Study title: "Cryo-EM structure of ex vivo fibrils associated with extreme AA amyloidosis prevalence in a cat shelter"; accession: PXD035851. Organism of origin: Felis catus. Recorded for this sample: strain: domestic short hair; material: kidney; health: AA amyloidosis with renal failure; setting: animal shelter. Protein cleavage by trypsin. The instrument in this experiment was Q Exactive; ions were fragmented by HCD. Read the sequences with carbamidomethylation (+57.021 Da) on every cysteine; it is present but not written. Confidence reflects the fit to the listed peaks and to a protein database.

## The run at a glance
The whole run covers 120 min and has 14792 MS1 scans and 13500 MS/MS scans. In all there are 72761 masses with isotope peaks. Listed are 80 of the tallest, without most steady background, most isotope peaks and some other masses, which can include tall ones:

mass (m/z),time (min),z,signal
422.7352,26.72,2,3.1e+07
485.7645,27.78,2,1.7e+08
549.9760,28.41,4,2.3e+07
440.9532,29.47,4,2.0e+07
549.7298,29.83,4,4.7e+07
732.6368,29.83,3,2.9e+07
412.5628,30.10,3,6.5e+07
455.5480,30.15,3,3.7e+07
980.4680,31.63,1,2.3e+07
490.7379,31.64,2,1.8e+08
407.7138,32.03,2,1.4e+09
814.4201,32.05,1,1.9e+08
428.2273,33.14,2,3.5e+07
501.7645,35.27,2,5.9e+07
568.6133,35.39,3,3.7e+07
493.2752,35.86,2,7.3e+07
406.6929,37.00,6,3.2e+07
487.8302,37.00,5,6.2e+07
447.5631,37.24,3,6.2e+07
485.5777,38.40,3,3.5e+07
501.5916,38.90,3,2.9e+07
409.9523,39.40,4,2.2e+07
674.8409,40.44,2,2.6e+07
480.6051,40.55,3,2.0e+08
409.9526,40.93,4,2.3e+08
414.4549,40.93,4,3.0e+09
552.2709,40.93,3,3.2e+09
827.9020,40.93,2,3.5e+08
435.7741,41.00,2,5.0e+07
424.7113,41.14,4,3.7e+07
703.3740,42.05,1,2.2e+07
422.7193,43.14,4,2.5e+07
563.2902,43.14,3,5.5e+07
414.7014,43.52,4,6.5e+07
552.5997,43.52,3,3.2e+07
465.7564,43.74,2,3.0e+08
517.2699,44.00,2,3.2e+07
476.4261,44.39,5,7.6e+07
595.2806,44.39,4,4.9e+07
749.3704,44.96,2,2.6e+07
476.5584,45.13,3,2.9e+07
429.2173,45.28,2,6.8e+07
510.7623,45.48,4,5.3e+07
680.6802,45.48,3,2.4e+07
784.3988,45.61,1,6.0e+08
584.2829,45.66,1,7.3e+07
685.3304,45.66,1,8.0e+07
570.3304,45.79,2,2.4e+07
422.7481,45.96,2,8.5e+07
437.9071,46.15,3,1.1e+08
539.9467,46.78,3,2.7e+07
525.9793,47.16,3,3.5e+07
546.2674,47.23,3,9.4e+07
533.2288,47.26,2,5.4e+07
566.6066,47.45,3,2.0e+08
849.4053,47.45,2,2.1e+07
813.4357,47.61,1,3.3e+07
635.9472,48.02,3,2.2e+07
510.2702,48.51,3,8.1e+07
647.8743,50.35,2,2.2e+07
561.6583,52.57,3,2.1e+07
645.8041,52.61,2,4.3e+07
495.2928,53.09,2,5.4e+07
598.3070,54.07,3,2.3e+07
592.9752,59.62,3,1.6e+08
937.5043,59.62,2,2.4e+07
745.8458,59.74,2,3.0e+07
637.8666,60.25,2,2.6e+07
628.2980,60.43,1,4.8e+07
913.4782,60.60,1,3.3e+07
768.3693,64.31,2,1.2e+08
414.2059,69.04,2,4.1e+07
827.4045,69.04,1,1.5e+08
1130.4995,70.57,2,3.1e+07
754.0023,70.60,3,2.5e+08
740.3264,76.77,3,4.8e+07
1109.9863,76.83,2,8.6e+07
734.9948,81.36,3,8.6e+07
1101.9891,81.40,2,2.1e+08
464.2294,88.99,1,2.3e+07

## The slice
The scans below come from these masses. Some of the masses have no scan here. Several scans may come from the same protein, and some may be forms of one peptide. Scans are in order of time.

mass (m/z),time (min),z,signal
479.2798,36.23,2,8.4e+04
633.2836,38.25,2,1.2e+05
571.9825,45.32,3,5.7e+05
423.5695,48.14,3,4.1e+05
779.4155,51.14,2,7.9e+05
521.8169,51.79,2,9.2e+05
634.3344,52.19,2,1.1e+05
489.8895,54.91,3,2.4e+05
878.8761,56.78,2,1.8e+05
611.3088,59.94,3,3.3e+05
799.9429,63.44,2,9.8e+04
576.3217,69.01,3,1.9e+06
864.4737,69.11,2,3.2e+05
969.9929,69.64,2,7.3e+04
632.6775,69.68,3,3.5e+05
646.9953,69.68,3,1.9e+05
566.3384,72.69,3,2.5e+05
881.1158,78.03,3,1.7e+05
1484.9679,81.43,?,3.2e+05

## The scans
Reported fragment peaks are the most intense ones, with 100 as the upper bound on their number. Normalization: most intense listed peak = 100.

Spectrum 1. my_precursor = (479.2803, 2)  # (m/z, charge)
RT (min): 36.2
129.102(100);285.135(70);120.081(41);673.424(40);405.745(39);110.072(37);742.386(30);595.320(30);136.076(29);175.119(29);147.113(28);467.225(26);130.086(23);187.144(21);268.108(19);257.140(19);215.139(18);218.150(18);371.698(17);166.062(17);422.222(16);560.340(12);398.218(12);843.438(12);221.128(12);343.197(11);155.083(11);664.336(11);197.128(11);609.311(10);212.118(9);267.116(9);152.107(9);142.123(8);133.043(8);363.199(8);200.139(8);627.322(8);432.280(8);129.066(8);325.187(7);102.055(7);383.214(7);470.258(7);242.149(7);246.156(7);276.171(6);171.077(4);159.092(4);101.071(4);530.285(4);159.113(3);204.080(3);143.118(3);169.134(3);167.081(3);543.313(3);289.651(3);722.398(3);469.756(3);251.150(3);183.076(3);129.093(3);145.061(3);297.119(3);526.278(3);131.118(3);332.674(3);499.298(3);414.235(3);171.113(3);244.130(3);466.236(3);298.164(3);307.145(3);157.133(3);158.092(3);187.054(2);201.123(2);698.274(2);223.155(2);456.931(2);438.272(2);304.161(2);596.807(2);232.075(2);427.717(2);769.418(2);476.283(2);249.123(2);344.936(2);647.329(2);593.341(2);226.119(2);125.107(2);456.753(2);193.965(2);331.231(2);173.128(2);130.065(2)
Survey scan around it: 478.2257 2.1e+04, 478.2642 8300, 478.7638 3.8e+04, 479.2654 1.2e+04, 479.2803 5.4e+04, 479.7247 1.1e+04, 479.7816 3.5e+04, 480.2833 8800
Identified fragments: 101.071 -> Q immonium, 110.072 -> H immonium, 120.081 -> F immonium, 129.102 -> y1-H2O, 130.086 -> y1-NH3, 147.113 -> y1, 200.139 -> y2-H2O, 201.123 -> y2-NH3, 218.150 -> y2, 257.140 -> a2, 285.135 -> b2, 325.187 -> int IQT-H2O, 331.231 -> y3, 343.197 -> int IQT, 398.218 -> b3, 405.745 -> y7(2+), 414.235 -> int QTIA, 432.280 -> y4, 526.278 -> b4, 543.313 -> y5-NH3, 560.340 -> y5, 609.311 -> b5-H2O, 627.322 -> b5, 673.424 -> y6, 722.398 -> b6-H2O
Likeliest peptide: FHIQTIAK (prob. 99%)
Protein: Acyl-coenzyme A oxidase (ACOX2, A0ABI7YSE2)

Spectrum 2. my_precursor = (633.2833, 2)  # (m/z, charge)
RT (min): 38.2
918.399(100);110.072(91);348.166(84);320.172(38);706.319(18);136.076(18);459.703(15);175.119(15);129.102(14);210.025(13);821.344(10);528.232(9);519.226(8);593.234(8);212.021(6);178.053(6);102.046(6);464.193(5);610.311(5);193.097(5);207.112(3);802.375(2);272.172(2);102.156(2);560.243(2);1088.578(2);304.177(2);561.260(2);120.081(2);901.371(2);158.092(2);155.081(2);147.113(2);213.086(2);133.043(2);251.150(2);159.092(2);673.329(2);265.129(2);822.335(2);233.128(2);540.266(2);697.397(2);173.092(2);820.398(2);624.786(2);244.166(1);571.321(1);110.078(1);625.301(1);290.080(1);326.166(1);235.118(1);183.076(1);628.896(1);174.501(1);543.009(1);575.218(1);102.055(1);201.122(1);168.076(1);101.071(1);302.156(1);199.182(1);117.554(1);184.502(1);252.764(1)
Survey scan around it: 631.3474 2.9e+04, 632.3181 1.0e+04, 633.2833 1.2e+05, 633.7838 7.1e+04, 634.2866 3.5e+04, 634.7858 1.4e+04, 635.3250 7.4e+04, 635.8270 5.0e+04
Identified fragments: 101.071 -> Q immonium, 102.055 -> E immonium, 110.072 -> H immonium, 133.043 -> C(cam) immonium, 158.092 -> y1-NH3, 175.119 -> y1, 193.097 -> b2-H2O, 213.086 -> int PD, 235.118 -> int HP, 290.080 -> int EC, 320.172 -> a3, 348.166 -> b3, 459.703 -> y7(2+), 464.193 -> y3, 519.226 -> y8-H2O(2+), 528.232 -> y8(2+), 560.243 -> b5, 593.234 -> y4, 673.329 -> b6, 706.319 -> y5, 802.375 -> b7, 821.344 -> y6, 901.371 -> y7-NH3, 918.399 -> y7
Likeliest peptide: [Gln->pyro-Glu]-QVHPDIECER (prob. 99%)
Protein: Acyl-coenzyme A oxidase (ACOX2, A0ABI7YSE2)

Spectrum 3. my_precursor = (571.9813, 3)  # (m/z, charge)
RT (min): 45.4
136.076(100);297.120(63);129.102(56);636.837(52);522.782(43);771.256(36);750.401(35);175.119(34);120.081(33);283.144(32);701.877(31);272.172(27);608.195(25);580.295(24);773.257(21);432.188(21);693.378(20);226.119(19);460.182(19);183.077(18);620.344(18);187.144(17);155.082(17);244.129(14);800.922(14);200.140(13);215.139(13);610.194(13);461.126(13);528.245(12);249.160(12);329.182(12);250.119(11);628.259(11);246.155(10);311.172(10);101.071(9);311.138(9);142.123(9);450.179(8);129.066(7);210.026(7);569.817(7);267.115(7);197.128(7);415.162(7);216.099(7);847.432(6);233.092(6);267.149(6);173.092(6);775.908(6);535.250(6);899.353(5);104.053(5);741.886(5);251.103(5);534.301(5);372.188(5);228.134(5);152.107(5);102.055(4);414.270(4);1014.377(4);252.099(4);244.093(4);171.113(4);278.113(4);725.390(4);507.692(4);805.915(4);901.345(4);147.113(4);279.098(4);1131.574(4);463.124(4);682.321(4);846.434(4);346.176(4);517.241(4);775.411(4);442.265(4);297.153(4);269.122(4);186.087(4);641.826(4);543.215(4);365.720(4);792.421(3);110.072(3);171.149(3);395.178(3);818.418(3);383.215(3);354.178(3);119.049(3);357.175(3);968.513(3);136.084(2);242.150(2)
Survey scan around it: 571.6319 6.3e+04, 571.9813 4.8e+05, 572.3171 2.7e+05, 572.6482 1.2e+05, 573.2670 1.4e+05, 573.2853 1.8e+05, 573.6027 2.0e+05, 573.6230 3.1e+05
Identified fragments: 102.055 -> E immonium, 175.119 -> y1, 186.087 -> int GGA, 187.144 -> a2, 197.128 -> b2-H2O, 215.139 -> b2, 311.172 -> b3-H2O, 329.182 -> b3, 365.720 -> y6(2+), 414.270 -> a4, 442.265 -> b4, 522.782 -> y10(2+), 580.295 -> y11(2+), 636.837 -> y12(2+), 693.378 -> y13(2+), 741.886 -> y14-NH3(2+), 750.401 -> y14(2+), 800.922 -> y15(2+)
Likeliest peptide: LTNILDGGAENTALRR (prob. 99%)
Protein: Acyl-coenzyme A oxidase (ACOX2, A0ABI7YSE2)

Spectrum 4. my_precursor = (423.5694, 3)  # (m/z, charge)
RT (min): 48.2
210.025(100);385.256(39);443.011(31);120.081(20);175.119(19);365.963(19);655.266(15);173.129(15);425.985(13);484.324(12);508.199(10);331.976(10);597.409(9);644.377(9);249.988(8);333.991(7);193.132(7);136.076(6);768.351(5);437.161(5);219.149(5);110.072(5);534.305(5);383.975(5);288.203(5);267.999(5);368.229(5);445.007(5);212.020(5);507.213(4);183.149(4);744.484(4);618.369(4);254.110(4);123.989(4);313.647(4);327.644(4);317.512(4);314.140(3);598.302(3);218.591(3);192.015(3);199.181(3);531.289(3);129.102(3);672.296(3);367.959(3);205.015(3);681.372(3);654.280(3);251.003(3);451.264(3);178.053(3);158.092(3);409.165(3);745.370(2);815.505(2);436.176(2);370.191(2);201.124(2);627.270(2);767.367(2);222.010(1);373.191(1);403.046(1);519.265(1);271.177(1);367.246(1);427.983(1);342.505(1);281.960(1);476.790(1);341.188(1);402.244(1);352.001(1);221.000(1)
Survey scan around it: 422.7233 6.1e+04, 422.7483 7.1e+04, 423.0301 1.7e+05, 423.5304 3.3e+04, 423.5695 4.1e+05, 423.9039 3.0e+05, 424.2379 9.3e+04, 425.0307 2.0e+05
Identified fragments: 110.072 -> H immonium, 120.081 -> F immonium, 158.092 -> a2, 175.119 -> y1, 193.132 -> y3(2+), 218.591 -> b4-H2O(2+), 254.110 -> b5-H2O(2+), 271.177 -> y2-NH3, 288.203 -> y2, 327.644 -> b6-H2O(2+), 367.246 -> y3-H2O, 368.229 -> y3-NH3, 385.256 -> y3, 436.176 -> b4-H2O, 437.161 -> b4-NH3, 476.790 -> y8(2+), 484.324 -> y4, 507.213 -> b5-H2O, 508.199 -> b5-NH3, 597.409 -> y5, 654.280 -> b6-H2O, 655.266 -> b6-NH3, 672.296 -> b6, 744.484 -> y6, 767.367 -> b7-H2O, 768.351 -> b7-NH3
Likeliest peptide: QGMHAFIVPIR (prob. 99%)
Protein: Acyl-coenzyme A oxidase (ACOX2, A0ABI7YSE2)

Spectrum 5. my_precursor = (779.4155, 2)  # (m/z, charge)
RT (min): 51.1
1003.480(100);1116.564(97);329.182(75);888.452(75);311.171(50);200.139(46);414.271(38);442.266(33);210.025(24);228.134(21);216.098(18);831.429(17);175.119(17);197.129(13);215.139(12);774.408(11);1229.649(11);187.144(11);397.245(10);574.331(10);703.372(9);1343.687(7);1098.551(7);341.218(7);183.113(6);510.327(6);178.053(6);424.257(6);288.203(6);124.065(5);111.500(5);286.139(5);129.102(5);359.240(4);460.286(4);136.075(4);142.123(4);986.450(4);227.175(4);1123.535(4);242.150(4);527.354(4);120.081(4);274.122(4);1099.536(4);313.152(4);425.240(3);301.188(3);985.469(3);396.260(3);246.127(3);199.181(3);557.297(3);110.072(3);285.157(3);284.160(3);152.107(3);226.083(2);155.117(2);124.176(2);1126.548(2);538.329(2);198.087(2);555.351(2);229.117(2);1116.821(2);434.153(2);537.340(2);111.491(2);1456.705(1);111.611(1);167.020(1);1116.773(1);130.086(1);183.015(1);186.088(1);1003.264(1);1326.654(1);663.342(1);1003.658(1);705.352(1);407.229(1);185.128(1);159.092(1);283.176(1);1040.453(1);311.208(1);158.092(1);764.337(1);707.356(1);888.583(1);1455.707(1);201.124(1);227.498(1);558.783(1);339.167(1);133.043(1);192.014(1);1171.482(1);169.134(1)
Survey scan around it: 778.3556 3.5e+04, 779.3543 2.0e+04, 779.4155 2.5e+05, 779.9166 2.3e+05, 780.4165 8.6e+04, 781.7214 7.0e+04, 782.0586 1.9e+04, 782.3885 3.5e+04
Against scan 3, the neutral mass is about 156.11 Da lighter. The peaks in common include that scan's b2, b3, b4 and y1. Moved by the same mass, divided by the ion's charge: that scan's y12(2+) to 558.783 (y11(2+) here).
Identified fragments: 158.092 -> y1-NH3, 175.119 -> y1, 185.128 -> int AL, 186.088 -> int GGA, 187.144 -> a2, 197.129 -> b2-H2O, 198.087 -> int TN-H2O, 199.181 -> int IL-CO, 200.139 -> int NI-CO, 201.124 -> int LD-CO, 215.139 -> b2, 216.098 -> int TN, 227.175 -> int IL, 228.134 -> int NI, 229.117 -> int LD, 286.139 -> int LDG, 288.203 -> y2, 301.188 -> a3, 311.171 -> b3-H2O, 329.182 -> b3, 341.218 -> int NIL, 359.240 -> y3, 414.271 -> a4, 424.257 -> b4-H2O, 425.240 -> b4-NH3, 442.266 -> b4, 460.286 -> y4, 527.354 -> a5, 537.340 -> b5-H2O, 538.329 -> b5-NH3, 555.351 -> b5, 557.297 -> y5-NH3, 558.783 -> y11(2+), 574.331 -> y5, 663.342 -> y13-H2O(2+), 703.372 -> y6, 774.408 -> y7, 831.429 -> y8, 888.452 -> y9, 985.469 -> y10-H2O, 986.450 -> y10-NH3, 1003.480 -> y10, 1098.551 -> b11, 1099.536 -> y11-NH3, 1116.564 -> y11, 1229.649 -> y12, 1326.654 -> y13-NH3, 1343.687 -> y13
Likeliest peptide: LTNILDGGAENTALR (prob. 99%)
Protein: Acyl-coenzyme A oxidase (ACOX2, A0ABI7YSE2)

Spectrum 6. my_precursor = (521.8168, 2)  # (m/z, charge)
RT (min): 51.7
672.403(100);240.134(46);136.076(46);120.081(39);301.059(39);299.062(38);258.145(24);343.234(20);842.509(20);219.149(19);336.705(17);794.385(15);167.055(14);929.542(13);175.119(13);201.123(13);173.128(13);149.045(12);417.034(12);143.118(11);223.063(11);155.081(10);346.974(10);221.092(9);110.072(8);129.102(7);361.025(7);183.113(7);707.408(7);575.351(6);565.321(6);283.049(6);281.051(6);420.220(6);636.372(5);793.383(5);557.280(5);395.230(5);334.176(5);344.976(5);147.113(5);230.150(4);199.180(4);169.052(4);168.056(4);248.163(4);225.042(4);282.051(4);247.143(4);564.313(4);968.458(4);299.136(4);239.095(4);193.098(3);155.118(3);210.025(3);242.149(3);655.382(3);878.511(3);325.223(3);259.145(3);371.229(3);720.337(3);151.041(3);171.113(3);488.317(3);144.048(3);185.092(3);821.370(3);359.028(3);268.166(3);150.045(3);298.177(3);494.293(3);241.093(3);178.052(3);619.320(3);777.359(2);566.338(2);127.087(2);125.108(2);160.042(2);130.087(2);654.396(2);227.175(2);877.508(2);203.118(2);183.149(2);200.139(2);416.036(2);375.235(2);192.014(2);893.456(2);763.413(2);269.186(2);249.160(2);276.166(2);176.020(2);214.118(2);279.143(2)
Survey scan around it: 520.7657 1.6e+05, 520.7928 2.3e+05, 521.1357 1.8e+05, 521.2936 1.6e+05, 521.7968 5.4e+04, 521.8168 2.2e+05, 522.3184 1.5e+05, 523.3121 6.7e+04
Identified fragments: 173.128 -> a2, 175.119 -> y1, 183.113 -> b2-H2O, 201.123 -> b2, 230.150 -> a3, 240.134 -> b3-H2O, 258.145 -> b3, 268.166 -> int GLP, 276.166 -> y2, 298.177 -> int LPS, 336.705 -> y6(2+), 343.234 -> a4, 371.229 -> b4, 375.235 -> y3, 488.317 -> y4, 575.351 -> y5, 654.396 -> y6-H2O, 655.382 -> y6-NH3, 672.403 -> y6, 842.509 -> y8, 929.542 -> y9
Likeliest peptide: LSGLPSLVTR (prob. 99%)
Protein: Acyl-coenzyme A oxidase (ACOX2, A0ABI7YSE2)

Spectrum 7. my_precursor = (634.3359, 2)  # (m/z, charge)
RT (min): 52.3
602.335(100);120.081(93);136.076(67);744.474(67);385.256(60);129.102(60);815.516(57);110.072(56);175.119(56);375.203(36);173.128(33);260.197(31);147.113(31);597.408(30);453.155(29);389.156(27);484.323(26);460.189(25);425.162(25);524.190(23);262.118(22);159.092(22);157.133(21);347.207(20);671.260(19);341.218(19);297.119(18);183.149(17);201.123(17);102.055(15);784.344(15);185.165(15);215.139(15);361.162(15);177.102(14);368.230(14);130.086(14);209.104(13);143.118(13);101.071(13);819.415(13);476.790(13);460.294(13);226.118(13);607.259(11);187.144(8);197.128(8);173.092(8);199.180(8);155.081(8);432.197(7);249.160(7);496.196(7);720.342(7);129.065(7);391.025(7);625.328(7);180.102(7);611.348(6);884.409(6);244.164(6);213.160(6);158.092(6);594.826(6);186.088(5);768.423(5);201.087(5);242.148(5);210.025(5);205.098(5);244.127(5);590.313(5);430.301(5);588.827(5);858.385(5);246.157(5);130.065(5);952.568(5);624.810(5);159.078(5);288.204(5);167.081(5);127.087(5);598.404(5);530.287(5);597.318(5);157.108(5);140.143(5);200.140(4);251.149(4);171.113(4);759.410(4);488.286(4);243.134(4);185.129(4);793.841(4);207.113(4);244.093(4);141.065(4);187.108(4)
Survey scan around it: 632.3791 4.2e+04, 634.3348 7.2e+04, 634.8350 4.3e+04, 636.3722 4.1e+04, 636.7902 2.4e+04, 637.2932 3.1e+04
Relative to scan 4, this peptide measures about 1.03 Da lighter. The peaks in common include scan 4's y1, y2, y3, y4, y5, y6 and y8(2+). Shifted by that mass: that scan's b6 to 671.260.
Identified fragments: 101.071 -> Q immonium, 110.072 -> H immonium, 120.081 -> F immonium, 141.065 -> a2, 157.108 -> y1-H2O, 158.092 -> y1-NH3, 175.119 -> y1, 288.204 -> y2, 368.230 -> y3-NH3, 385.256 -> y3, 389.156 -> b4-CH4SO, 425.162 -> a4, 453.155 -> b4, 476.790 -> y8(2+), 484.323 -> y4, 496.196 -> a5, 524.190 -> b5, 597.408 -> y5, 602.335 -> p-CH4SO(2+), 607.259 -> b6-CH4SO, 625.328 -> p-H2O(2+), 671.260 -> b6, 720.342 -> b7-CH4SO, 744.474 -> y6, 784.344 -> b7, 815.516 -> y7, 819.415 -> b8-CH4SO, 952.568 -> y8
Likeliest peptide: [Gln->pyro-Glu]-QGM[Oxidation]HAFIVPIR (prob. 99%)
Protein: Acyl-coenzyme A oxidase (ACOX2, A0ABI7YSE2)

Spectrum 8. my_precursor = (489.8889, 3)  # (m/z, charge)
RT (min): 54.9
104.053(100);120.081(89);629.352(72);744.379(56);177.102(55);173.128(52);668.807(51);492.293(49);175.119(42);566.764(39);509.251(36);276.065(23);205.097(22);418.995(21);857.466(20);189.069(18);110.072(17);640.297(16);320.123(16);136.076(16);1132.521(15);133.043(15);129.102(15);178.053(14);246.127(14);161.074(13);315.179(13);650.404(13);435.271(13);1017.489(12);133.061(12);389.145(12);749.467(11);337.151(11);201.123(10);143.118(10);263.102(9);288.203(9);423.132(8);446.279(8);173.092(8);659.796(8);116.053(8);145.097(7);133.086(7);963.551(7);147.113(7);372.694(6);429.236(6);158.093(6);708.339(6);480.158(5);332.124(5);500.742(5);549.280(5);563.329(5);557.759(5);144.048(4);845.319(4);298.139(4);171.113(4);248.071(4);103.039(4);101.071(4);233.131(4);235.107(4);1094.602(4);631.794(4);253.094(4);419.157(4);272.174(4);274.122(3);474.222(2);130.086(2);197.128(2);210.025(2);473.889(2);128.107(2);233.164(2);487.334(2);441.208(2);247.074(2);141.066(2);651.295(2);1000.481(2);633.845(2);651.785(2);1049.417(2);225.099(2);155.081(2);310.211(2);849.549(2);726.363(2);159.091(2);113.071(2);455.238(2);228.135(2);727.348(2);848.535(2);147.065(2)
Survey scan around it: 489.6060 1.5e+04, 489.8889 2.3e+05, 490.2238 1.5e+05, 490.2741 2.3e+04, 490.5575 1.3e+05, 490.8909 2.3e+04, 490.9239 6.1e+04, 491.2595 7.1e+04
Identified fragments: 104.053 -> M immonium, 110.072 -> H immonium, 120.081 -> F immonium, 133.043 -> C(cam) immonium, 158.093 -> y1-NH3, 161.074 -> a2, 175.119 -> y1, 177.102 -> int GF-CO, 189.069 -> b2, 205.097 -> int GF, 225.099 -> int DH-CO, 235.107 -> int FD-CO, 246.127 -> int CI-CO, 248.071 -> int DC-CO, 253.094 -> int DH, 263.102 -> int FD, 274.122 -> int CI, 276.065 -> int DC, 288.203 -> y2, 315.179 -> y5(2+), 320.123 -> int GFD, 372.694 -> y6(2+), 423.132 -> int FDC, 429.236 -> y7(2+), 435.271 -> y3, 455.238 -> int HGFL, 480.158 -> int GFDC, 492.293 -> y4, 500.742 -> y8-NH3(2+), 509.251 -> y8(2+), 557.759 -> y9-H2O(2+), 566.764 -> y9(2+), 629.352 -> y5, 640.297 -> y10(2+), 668.807 -> y11(2+), 726.363 -> y6-H2O, 727.348 -> y6-NH3, 744.379 -> y6, 857.466 -> y7, 1017.489 -> y8, 1132.521 -> y9
Likeliest peptide: MGFDCIDHGFLR (prob. 99%)
Protein: Acyl-coenzyme A oxidase (ACOX2, A0ABI7YSE2)

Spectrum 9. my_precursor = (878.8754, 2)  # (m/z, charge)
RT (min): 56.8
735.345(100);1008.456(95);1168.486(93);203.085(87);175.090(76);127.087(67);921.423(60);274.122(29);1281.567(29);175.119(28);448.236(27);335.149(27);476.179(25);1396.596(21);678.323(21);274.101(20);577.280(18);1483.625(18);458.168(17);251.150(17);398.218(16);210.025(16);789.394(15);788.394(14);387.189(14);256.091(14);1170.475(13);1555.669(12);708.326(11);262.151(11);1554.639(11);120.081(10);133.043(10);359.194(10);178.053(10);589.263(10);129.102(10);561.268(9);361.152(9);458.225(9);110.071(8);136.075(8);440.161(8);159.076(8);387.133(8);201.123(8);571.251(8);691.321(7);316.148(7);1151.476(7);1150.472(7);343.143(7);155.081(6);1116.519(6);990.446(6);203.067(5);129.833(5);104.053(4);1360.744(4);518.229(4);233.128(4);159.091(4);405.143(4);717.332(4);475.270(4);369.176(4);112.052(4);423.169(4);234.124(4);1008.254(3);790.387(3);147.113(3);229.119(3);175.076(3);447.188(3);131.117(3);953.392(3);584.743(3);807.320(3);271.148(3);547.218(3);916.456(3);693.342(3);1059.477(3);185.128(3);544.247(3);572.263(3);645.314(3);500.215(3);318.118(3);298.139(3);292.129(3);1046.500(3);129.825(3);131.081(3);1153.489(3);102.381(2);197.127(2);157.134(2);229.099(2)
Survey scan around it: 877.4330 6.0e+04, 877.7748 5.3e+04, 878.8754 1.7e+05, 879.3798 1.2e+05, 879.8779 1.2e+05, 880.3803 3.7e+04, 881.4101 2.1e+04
Identified fragments: 104.053 -> M immonium, 131.081 -> int AS-CO, 133.043 -> C(cam) immonium, 159.076 -> int AS, 159.091 -> W immonium, 175.090 -> a2, 175.119 -> y1, 201.123 -> int DL-CO, 203.067 -> int SD, 203.085 -> b2, 229.119 -> int DL, 256.091 -> int ASD-H2O, 274.101 -> int ASD, 274.122 -> b3, 298.139 -> int SDL-H2O, 316.148 -> int SDL, 335.149 -> y2, 343.143 -> b4-H2O, 361.152 -> b4, 387.189 -> int ASDL, 405.143 -> int MASD, 448.236 -> y3, 458.168 -> b5-H2O, 476.179 -> b5, 561.268 -> a6, 571.251 -> b6-H2O, 577.280 -> y4, 584.743 -> y9(2+), 589.263 -> b6, 678.323 -> y5, 717.332 -> y6-H2O, 735.345 -> y6, 921.423 -> y7, 990.446 -> y8-H2O, 1008.456 -> y8, 1150.472 -> y9-H2O, 1151.476 -> y9-H2O+i, 1168.486 -> y9, 1281.567 -> y10, 1396.596 -> y11, 1483.625 -> y12
Likeliest peptide: AMASDLCSWGTELCR (prob. 99%)
Protein: Acyl-coenzyme A oxidase (ACOX2, A0ABI7YSE2)

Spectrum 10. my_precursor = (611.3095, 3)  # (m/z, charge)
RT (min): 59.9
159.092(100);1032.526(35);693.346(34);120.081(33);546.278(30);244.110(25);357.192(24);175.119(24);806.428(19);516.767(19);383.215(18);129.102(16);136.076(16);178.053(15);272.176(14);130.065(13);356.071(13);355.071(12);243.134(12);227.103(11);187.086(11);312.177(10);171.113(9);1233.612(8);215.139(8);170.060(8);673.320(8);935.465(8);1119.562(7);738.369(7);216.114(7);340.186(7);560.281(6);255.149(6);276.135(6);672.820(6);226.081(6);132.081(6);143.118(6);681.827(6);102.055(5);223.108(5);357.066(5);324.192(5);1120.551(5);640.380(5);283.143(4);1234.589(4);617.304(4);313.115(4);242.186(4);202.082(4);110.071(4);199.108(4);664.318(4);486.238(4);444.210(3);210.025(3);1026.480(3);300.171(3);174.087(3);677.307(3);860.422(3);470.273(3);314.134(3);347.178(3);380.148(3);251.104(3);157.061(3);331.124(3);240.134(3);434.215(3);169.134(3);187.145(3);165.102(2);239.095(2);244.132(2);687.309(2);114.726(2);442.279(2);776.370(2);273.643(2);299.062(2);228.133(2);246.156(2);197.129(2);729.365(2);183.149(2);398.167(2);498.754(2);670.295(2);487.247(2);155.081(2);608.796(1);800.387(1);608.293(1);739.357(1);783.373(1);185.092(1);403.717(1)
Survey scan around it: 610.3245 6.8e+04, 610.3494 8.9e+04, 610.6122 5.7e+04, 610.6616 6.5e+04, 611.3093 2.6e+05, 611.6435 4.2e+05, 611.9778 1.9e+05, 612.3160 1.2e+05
Identified fragments: 102.055 -> E immonium, 110.071 -> H immonium, 120.081 -> F immonium, 136.076 -> Y immonium, 143.118 -> a2, 159.092 -> W immonium, 171.113 -> b2, 174.087 -> int NS-CO, 175.119 -> y1, 185.092 -> int SP, 199.108 -> int PE-CO, 202.082 -> int NS, 215.139 -> int LE-CO, 216.114 -> int GW-CO, 227.103 -> int PE, 243.134 -> int LE, 244.110 -> int GW, 272.176 -> int WL-CO, 273.643 -> y4(2+), 300.171 -> int WL, 312.177 -> y2, 313.115 -> int ENS-H2O, 314.134 -> int SPE, 331.124 -> int ENS, 340.186 -> int PEL, 347.178 -> y5(2+), 357.192 -> b3, 383.215 -> y3, 403.717 -> y6(2+), 442.279 -> a4, 444.210 -> int LENS, 470.273 -> b4, 486.238 -> int GWLE, 516.767 -> y8(2+), 546.278 -> y4, 560.281 -> y9(2+), 608.293 -> y10-H2O(2+), 608.796 -> y10-NH3(2+), 617.304 -> y10(2+), 672.820 -> y11-H2O(2+), 673.320 -> y11-NH3(2+), 681.827 -> y11(2+), 693.346 -> y5, 729.365 -> y12-H2O(2+), 738.369 -> y12(2+), 783.373 -> b7-NH3, 800.387 -> b7, 806.428 -> y6, 935.465 -> y7, 1026.480 -> b9, 1032.526 -> y8, 1119.562 -> y9, 1233.612 -> y10
Likeliest peptide: LGWLENSPELFYAHR (prob. 99%)
Protein: Acyl-coenzyme A oxidase (ACOX2, A0ABI7YSE2)

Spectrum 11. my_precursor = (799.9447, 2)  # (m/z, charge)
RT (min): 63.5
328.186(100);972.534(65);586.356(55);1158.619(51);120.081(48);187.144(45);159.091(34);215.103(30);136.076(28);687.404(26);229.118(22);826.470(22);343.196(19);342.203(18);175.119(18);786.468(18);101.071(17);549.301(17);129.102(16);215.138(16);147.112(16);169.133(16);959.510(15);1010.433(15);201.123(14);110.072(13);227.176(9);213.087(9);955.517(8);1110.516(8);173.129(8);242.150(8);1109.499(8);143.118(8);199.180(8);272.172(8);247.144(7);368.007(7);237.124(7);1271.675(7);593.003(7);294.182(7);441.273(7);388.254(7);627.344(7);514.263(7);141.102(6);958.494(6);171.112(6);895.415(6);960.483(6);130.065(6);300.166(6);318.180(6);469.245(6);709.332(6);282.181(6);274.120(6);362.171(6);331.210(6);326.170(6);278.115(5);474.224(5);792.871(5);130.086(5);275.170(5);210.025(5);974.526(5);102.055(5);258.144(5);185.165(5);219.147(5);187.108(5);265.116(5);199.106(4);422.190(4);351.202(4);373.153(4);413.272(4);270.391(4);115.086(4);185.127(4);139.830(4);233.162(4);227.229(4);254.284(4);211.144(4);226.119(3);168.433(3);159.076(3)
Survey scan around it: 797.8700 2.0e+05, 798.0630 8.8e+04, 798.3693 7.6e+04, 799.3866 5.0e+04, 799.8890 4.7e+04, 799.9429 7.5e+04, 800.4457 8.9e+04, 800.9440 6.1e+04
Identified fragments: 101.071 -> Q immonium, 102.055 -> E immonium, 129.102 -> y1-H2O, 130.086 -> y1-NH3, 147.112 -> y1, 159.091 -> W immonium, 171.112 -> int TP-CO, 173.129 -> int VT-CO, 187.108 -> a2, 187.144 -> int TL-CO, 199.106 -> int TP, 199.180 -> int LL-CO, 201.123 -> int VT, 215.103 -> b2, 215.138 -> int TL, 227.176 -> int LL, 229.118 -> int DL, 242.150 -> int LQ, 258.144 -> y2-NH3, 275.170 -> y2, 328.186 -> b3, 342.203 -> int DLL, 343.196 -> int TLQ, 373.153 -> int WGE, 388.254 -> y3, 413.272 -> a4, 441.273 -> b4, 586.356 -> y5, 627.344 -> b5, 687.404 -> y6, 786.468 -> y7, 955.517 -> y9-NH3, 972.534 -> y9, 1158.619 -> y10, 1271.675 -> y11
Likeliest peptide: VDLLWGEVTPTLQK (prob. 99%)
Protein: Acyl-coenzyme A oxidase (ACOX2, A0ABI7YSE2)

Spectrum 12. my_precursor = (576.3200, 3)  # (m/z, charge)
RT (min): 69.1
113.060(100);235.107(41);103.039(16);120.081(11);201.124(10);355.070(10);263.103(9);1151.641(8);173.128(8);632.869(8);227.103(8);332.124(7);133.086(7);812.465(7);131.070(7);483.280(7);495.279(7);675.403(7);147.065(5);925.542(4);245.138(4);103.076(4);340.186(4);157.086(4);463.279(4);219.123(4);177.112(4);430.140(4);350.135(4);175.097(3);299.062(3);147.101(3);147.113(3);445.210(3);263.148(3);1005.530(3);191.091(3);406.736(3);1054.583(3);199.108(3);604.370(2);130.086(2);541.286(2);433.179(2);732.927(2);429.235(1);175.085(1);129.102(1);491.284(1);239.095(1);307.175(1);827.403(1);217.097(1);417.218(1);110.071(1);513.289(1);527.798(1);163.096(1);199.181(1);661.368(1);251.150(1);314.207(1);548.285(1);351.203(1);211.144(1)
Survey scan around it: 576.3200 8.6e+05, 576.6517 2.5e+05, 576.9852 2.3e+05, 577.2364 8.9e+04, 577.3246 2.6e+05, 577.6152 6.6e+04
Identified fragments: 110.071 -> H immonium, 120.081 -> F immonium, 129.102 -> y1-H2O, 130.086 -> y1-NH3, 147.113 -> y1, 235.107 -> a2, 263.103 -> b2, 314.207 -> int SLL, 332.124 -> b3-H2O, 340.186 -> int LPE, 350.135 -> b3, 406.736 -> y8(2+), 445.210 -> b4-H2O, 463.279 -> y9(2+), 491.284 -> y5, 527.798 -> y10(2+), 548.285 -> int PELHA, 604.370 -> y6, 632.869 -> y12(2+), 661.368 -> int PELHAL, 675.403 -> y7, 732.927 -> y14(2+), 812.465 -> y8, 925.542 -> y9, 1054.583 -> y10, 1151.641 -> y11
Likeliest peptide: DFSLLPELHALSSGLK (prob. 99%)
Protein: Acyl-coenzyme A oxidase (ACOX2, A0ABI7YSE2)

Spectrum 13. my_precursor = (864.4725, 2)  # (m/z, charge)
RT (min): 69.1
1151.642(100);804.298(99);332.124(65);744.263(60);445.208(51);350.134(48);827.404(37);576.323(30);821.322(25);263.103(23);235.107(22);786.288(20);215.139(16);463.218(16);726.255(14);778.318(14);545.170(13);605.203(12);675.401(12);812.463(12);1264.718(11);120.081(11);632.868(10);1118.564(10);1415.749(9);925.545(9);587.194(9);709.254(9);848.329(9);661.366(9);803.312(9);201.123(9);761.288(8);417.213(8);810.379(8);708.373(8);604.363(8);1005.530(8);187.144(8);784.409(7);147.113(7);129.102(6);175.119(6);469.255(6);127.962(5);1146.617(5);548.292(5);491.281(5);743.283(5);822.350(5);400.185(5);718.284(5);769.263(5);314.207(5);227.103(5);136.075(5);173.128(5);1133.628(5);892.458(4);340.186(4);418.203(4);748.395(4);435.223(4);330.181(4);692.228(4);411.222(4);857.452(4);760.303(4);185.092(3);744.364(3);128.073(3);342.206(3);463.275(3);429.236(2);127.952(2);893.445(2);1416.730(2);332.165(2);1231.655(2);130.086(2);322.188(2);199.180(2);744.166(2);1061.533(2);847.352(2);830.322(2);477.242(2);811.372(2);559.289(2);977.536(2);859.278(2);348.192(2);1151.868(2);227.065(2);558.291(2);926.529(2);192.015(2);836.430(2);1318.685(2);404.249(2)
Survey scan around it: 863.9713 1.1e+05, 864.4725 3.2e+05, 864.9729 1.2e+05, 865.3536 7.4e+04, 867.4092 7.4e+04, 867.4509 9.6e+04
Identified fragments: 120.081 -> F immonium, 129.102 -> y1-H2O, 130.086 -> y1-NH3, 147.113 -> y1, 173.128 -> int SL-CO, 201.123 -> int SL, 227.103 -> int PE, 235.107 -> a2, 263.103 -> b2, 314.207 -> int SLL, 322.188 -> int LHA, 330.181 -> int FSL-H2O, 332.124 -> b3-H2O, 340.186 -> int LPE, 348.192 -> int FSL, 350.134 -> b3, 404.249 -> y4, 435.223 -> a4, 445.208 -> b4-H2O, 463.218 -> b4, 463.275 -> y9(2+), 477.242 -> int PELH, 491.281 -> y5, 558.291 -> b5-H2O, 576.323 -> y11(2+), 604.363 -> y6, 632.868 -> y12(2+), 661.366 -> int PELHAL, 675.401 -> y7, 812.463 -> y8, 925.545 -> y9, 1133.628 -> y11-H2O, 1151.642 -> y11, 1264.718 -> y12
Likeliest peptide: DFSLLPELHALSSGLK as its M+1 isotope (prob. 99%)
Protein: Acyl-coenzyme A oxidase (ACOX2, A0ABI7YSE2)

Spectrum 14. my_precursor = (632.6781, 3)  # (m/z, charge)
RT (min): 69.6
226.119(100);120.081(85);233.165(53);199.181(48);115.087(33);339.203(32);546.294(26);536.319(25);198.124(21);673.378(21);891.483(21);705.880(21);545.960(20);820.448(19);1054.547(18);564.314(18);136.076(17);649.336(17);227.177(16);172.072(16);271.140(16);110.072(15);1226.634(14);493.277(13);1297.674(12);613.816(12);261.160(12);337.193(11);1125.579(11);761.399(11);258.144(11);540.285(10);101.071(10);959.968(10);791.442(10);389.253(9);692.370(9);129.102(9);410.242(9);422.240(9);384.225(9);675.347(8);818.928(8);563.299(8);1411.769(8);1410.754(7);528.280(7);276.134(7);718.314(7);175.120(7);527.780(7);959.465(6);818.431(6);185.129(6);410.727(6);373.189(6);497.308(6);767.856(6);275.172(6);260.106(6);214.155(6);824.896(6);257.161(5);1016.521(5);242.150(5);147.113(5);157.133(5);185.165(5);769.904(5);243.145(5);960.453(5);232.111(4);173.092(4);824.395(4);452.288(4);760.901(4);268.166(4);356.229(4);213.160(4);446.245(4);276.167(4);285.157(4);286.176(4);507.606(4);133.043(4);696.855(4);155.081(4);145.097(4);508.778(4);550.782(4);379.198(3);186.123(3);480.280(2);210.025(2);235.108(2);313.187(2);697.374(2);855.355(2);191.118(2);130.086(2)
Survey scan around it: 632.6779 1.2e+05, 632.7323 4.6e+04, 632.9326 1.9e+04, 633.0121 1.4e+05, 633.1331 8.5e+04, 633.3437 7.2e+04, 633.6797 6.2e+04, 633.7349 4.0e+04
Identified fragments: 101.071 -> Q immonium, 110.072 -> H immonium, 120.081 -> F immonium, 136.076 -> Y immonium, 145.097 -> int AT-CO, 155.081 -> int AT-H2O, 157.133 -> int LA-CO, 173.092 -> int AT, 175.120 -> y1, 185.129 -> int LA, 186.123 -> y3-H2O(2+), 198.124 -> int PQ-CO, 214.155 -> int QL-CO, 226.119 -> int PQ, 233.165 -> a2, 235.108 -> int AY, 242.150 -> int QL, 261.160 -> b2, 268.166 -> int LAT-H2O, 276.167 -> y2, 286.176 -> int LAT, 313.187 -> int QLA, 337.193 -> y5(2+), 339.203 -> int PQL, 373.189 -> int FPQ, 389.253 -> y3, 410.242 -> int PQLA, 410.727 -> y6(2+), 446.245 -> y7(2+), 527.780 -> y8(2+), 528.280 -> y8(2+)+i, 536.319 -> y4, 545.960 -> y14(3+), 546.294 -> y14(3+)+i, 563.299 -> y9(2+), 613.816 -> y10(2+), 649.336 -> y11(2+), 673.378 -> y5, 697.374 -> y12-NH3(2+), 705.880 -> y12(2+), 760.901 -> y13-H2O(2+), 761.399 -> y13-NH3(2+), 769.904 -> y13(2+), 818.431 -> y14(2+), 818.928 -> y14(2+)+i, 820.448 -> y6, 891.483 -> y7, 1054.547 -> y8, 1125.579 -> y9, 1226.634 -> y10, 1297.674 -> y11, 1410.754 -> y12, 1411.769 -> y12+i
Likeliest peptide: LFPQLATAYAFHFLTR (prob. 99%)
Protein: Acyl-coenzyme A oxidase (ACOX2, A0ABI7YSE2)

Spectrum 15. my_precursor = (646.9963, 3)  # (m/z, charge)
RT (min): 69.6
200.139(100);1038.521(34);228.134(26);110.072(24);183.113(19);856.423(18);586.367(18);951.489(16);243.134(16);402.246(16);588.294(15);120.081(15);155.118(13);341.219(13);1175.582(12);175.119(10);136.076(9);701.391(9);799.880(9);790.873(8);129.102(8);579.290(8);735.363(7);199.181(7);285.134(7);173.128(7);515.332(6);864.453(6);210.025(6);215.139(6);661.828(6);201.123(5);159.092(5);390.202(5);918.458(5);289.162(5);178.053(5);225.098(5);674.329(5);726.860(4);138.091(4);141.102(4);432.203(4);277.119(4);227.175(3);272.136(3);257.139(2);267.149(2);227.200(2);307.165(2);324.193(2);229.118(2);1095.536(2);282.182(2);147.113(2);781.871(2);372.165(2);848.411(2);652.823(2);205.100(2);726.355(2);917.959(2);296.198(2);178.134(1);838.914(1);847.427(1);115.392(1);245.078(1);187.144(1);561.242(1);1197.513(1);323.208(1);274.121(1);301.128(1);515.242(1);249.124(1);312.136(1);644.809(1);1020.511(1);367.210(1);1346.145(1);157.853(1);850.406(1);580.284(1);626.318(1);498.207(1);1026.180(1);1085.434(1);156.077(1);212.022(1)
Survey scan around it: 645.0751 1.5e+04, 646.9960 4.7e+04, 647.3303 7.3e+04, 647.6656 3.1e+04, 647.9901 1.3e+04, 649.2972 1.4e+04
Identified fragments: 110.072 -> H immonium, 120.081 -> F immonium, 136.076 -> Y immonium, 175.119 -> y1, 199.181 -> int LL-CO, 200.139 -> a2, 215.139 -> int LE-CO, 225.098 -> int HS, 227.175 -> int LL, 228.134 -> b2, 243.134 -> int LE, 249.124 -> int EF-CO, 257.139 -> int FH-CO, 272.136 -> y2-NH3, 277.119 -> int EF, 285.134 -> int FH, 289.162 -> y2, 323.208 -> b3-H2O, 324.193 -> b3-NH3, 341.219 -> b3, 372.165 -> int FHS, 390.202 -> int LEF, 402.246 -> y3, 432.203 -> int FFH, 515.332 -> y4, 561.242 -> int EFFH, 579.290 -> y10-H2O(2+), 586.367 -> y5, 588.294 -> y10(2+), 652.823 -> y11-H2O(2+), 661.828 -> y11(2+), 701.391 -> y6, 726.355 -> y12-H2O(2+), 735.363 -> y12(2+), 790.873 -> y13-H2O(2+), 799.880 -> y13(2+), 847.427 -> y7-NH3, 856.423 -> y14(2+), 864.453 -> y7, 951.489 -> y8, 1020.511 -> y9-H2O, 1038.521 -> y9, 1175.582 -> y10
Likeliest peptide: NLLEFFHSSYDAILNR (prob. 99%)
Protein: Acyl-coenzyme A oxidase (ACOX2, A0ABI7YSE2)

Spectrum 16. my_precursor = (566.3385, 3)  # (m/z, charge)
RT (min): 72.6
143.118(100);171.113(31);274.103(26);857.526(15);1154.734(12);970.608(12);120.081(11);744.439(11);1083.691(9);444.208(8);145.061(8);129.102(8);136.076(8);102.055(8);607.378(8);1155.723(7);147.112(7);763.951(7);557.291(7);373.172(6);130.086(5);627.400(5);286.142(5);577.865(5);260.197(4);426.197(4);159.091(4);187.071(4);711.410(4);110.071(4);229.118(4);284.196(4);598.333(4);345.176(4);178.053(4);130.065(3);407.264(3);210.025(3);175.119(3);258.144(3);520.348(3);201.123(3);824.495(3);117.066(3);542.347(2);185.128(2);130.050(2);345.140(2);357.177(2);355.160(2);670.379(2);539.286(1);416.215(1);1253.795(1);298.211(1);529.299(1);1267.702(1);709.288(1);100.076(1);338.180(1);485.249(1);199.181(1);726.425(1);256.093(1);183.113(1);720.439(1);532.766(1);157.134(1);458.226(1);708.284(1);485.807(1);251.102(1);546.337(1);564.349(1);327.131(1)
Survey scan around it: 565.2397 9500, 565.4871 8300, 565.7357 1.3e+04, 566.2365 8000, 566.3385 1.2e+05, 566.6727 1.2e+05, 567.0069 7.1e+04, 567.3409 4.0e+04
Identified fragments: 102.055 -> E immonium, 110.071 -> H immonium, 117.066 -> int SG-CO, 120.081 -> F immonium, 129.102 -> y1-H2O, 130.086 -> y1-NH3, 143.118 -> a2, 145.061 -> int SG, 147.112 -> y1, 157.134 -> int AL-CO, 171.113 -> b2, 183.113 -> int SL-H2O, 185.128 -> int AL, 187.071 -> int GE, 201.123 -> int SL, 229.118 -> int EV, 256.093 -> int SGE-H2O, 258.144 -> b3, 260.197 -> y2, 274.103 -> int SGE, 284.196 -> int VAL, 286.142 -> int GEV, 298.211 -> int ALI, 338.180 -> int IHS, 357.177 -> int GEVA, 373.172 -> int VSGE, 407.264 -> y3, 416.215 -> a5, 426.197 -> b5-H2O, 444.208 -> b5, 485.249 -> int HSLF, 485.807 -> y8(2+), 520.348 -> y4, 542.347 -> y9(2+), 577.865 -> y10(2+), 607.378 -> y5, 627.400 -> y11(2+), 720.439 -> y13(2+), 726.425 -> y6-H2O, 744.439 -> y6, 763.951 -> y14(2+), 857.526 -> y7, 970.608 -> y8, 1083.691 -> y9, 1154.734 -> y10, 1253.795 -> y11
Likeliest peptide: AVSGEVALIIHSLFLK (prob. 99%)
Protein: Acyl-coenzyme A oxidase (ACOX2, A0ABI7YSE2)

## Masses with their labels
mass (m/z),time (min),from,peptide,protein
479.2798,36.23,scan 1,FHIQTIAK,ACOX2
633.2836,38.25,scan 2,[Gln->pyro-Glu]-QVHPDIECER,ACOX2
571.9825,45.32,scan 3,LTNILDGGAENTALRR,ACOX2
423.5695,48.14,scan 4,QGMHAFIVPIR,ACOX2
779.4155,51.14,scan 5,LTNILDGGAENTALR,ACOX2
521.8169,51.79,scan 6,LSGLPSLVTR,ACOX2
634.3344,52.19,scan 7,[Gln->pyro-Glu]-QGM[Oxidation]HAFIVPIR,ACOX2
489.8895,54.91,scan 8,MGFDCIDHGFLR,ACOX2
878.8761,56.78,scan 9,AMASDLCSWGTELCR,ACOX2
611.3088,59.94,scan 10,LGWLENSPELFYAHR,ACOX2
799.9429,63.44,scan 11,VDLLWGEVTPTLQK,ACOX2
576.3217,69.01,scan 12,DFSLLPELHALSSGLK,ACOX2
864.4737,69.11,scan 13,DFSLLPELHALSSGLK as its M+1 isotope,ACOX2
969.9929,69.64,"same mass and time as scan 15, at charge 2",NLLEFFHSSYDAILNR,ACOX2
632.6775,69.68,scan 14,LFPQLATAYAFHFLTR,ACOX2
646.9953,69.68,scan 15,NLLEFFHSSYDAILNR,ACOX2
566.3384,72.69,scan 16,AVSGEVALIIHSLFLK,ACOX2
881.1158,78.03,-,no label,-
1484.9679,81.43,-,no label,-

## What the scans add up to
- Scans 1, 2, 3, 4, 5, 6, 7, 8, 9, 10, 11, 12, 13, 14, 15 and 16: 14 peptides of Acyl-coenzyme A oxidase (ACOX2, A0ABI7YSE2). These scans cover residues 17-26, 36-51, 85-92, 94-124, 215-225, 245-256, 298-311, 347-409 and 420-429 of its 681 residues.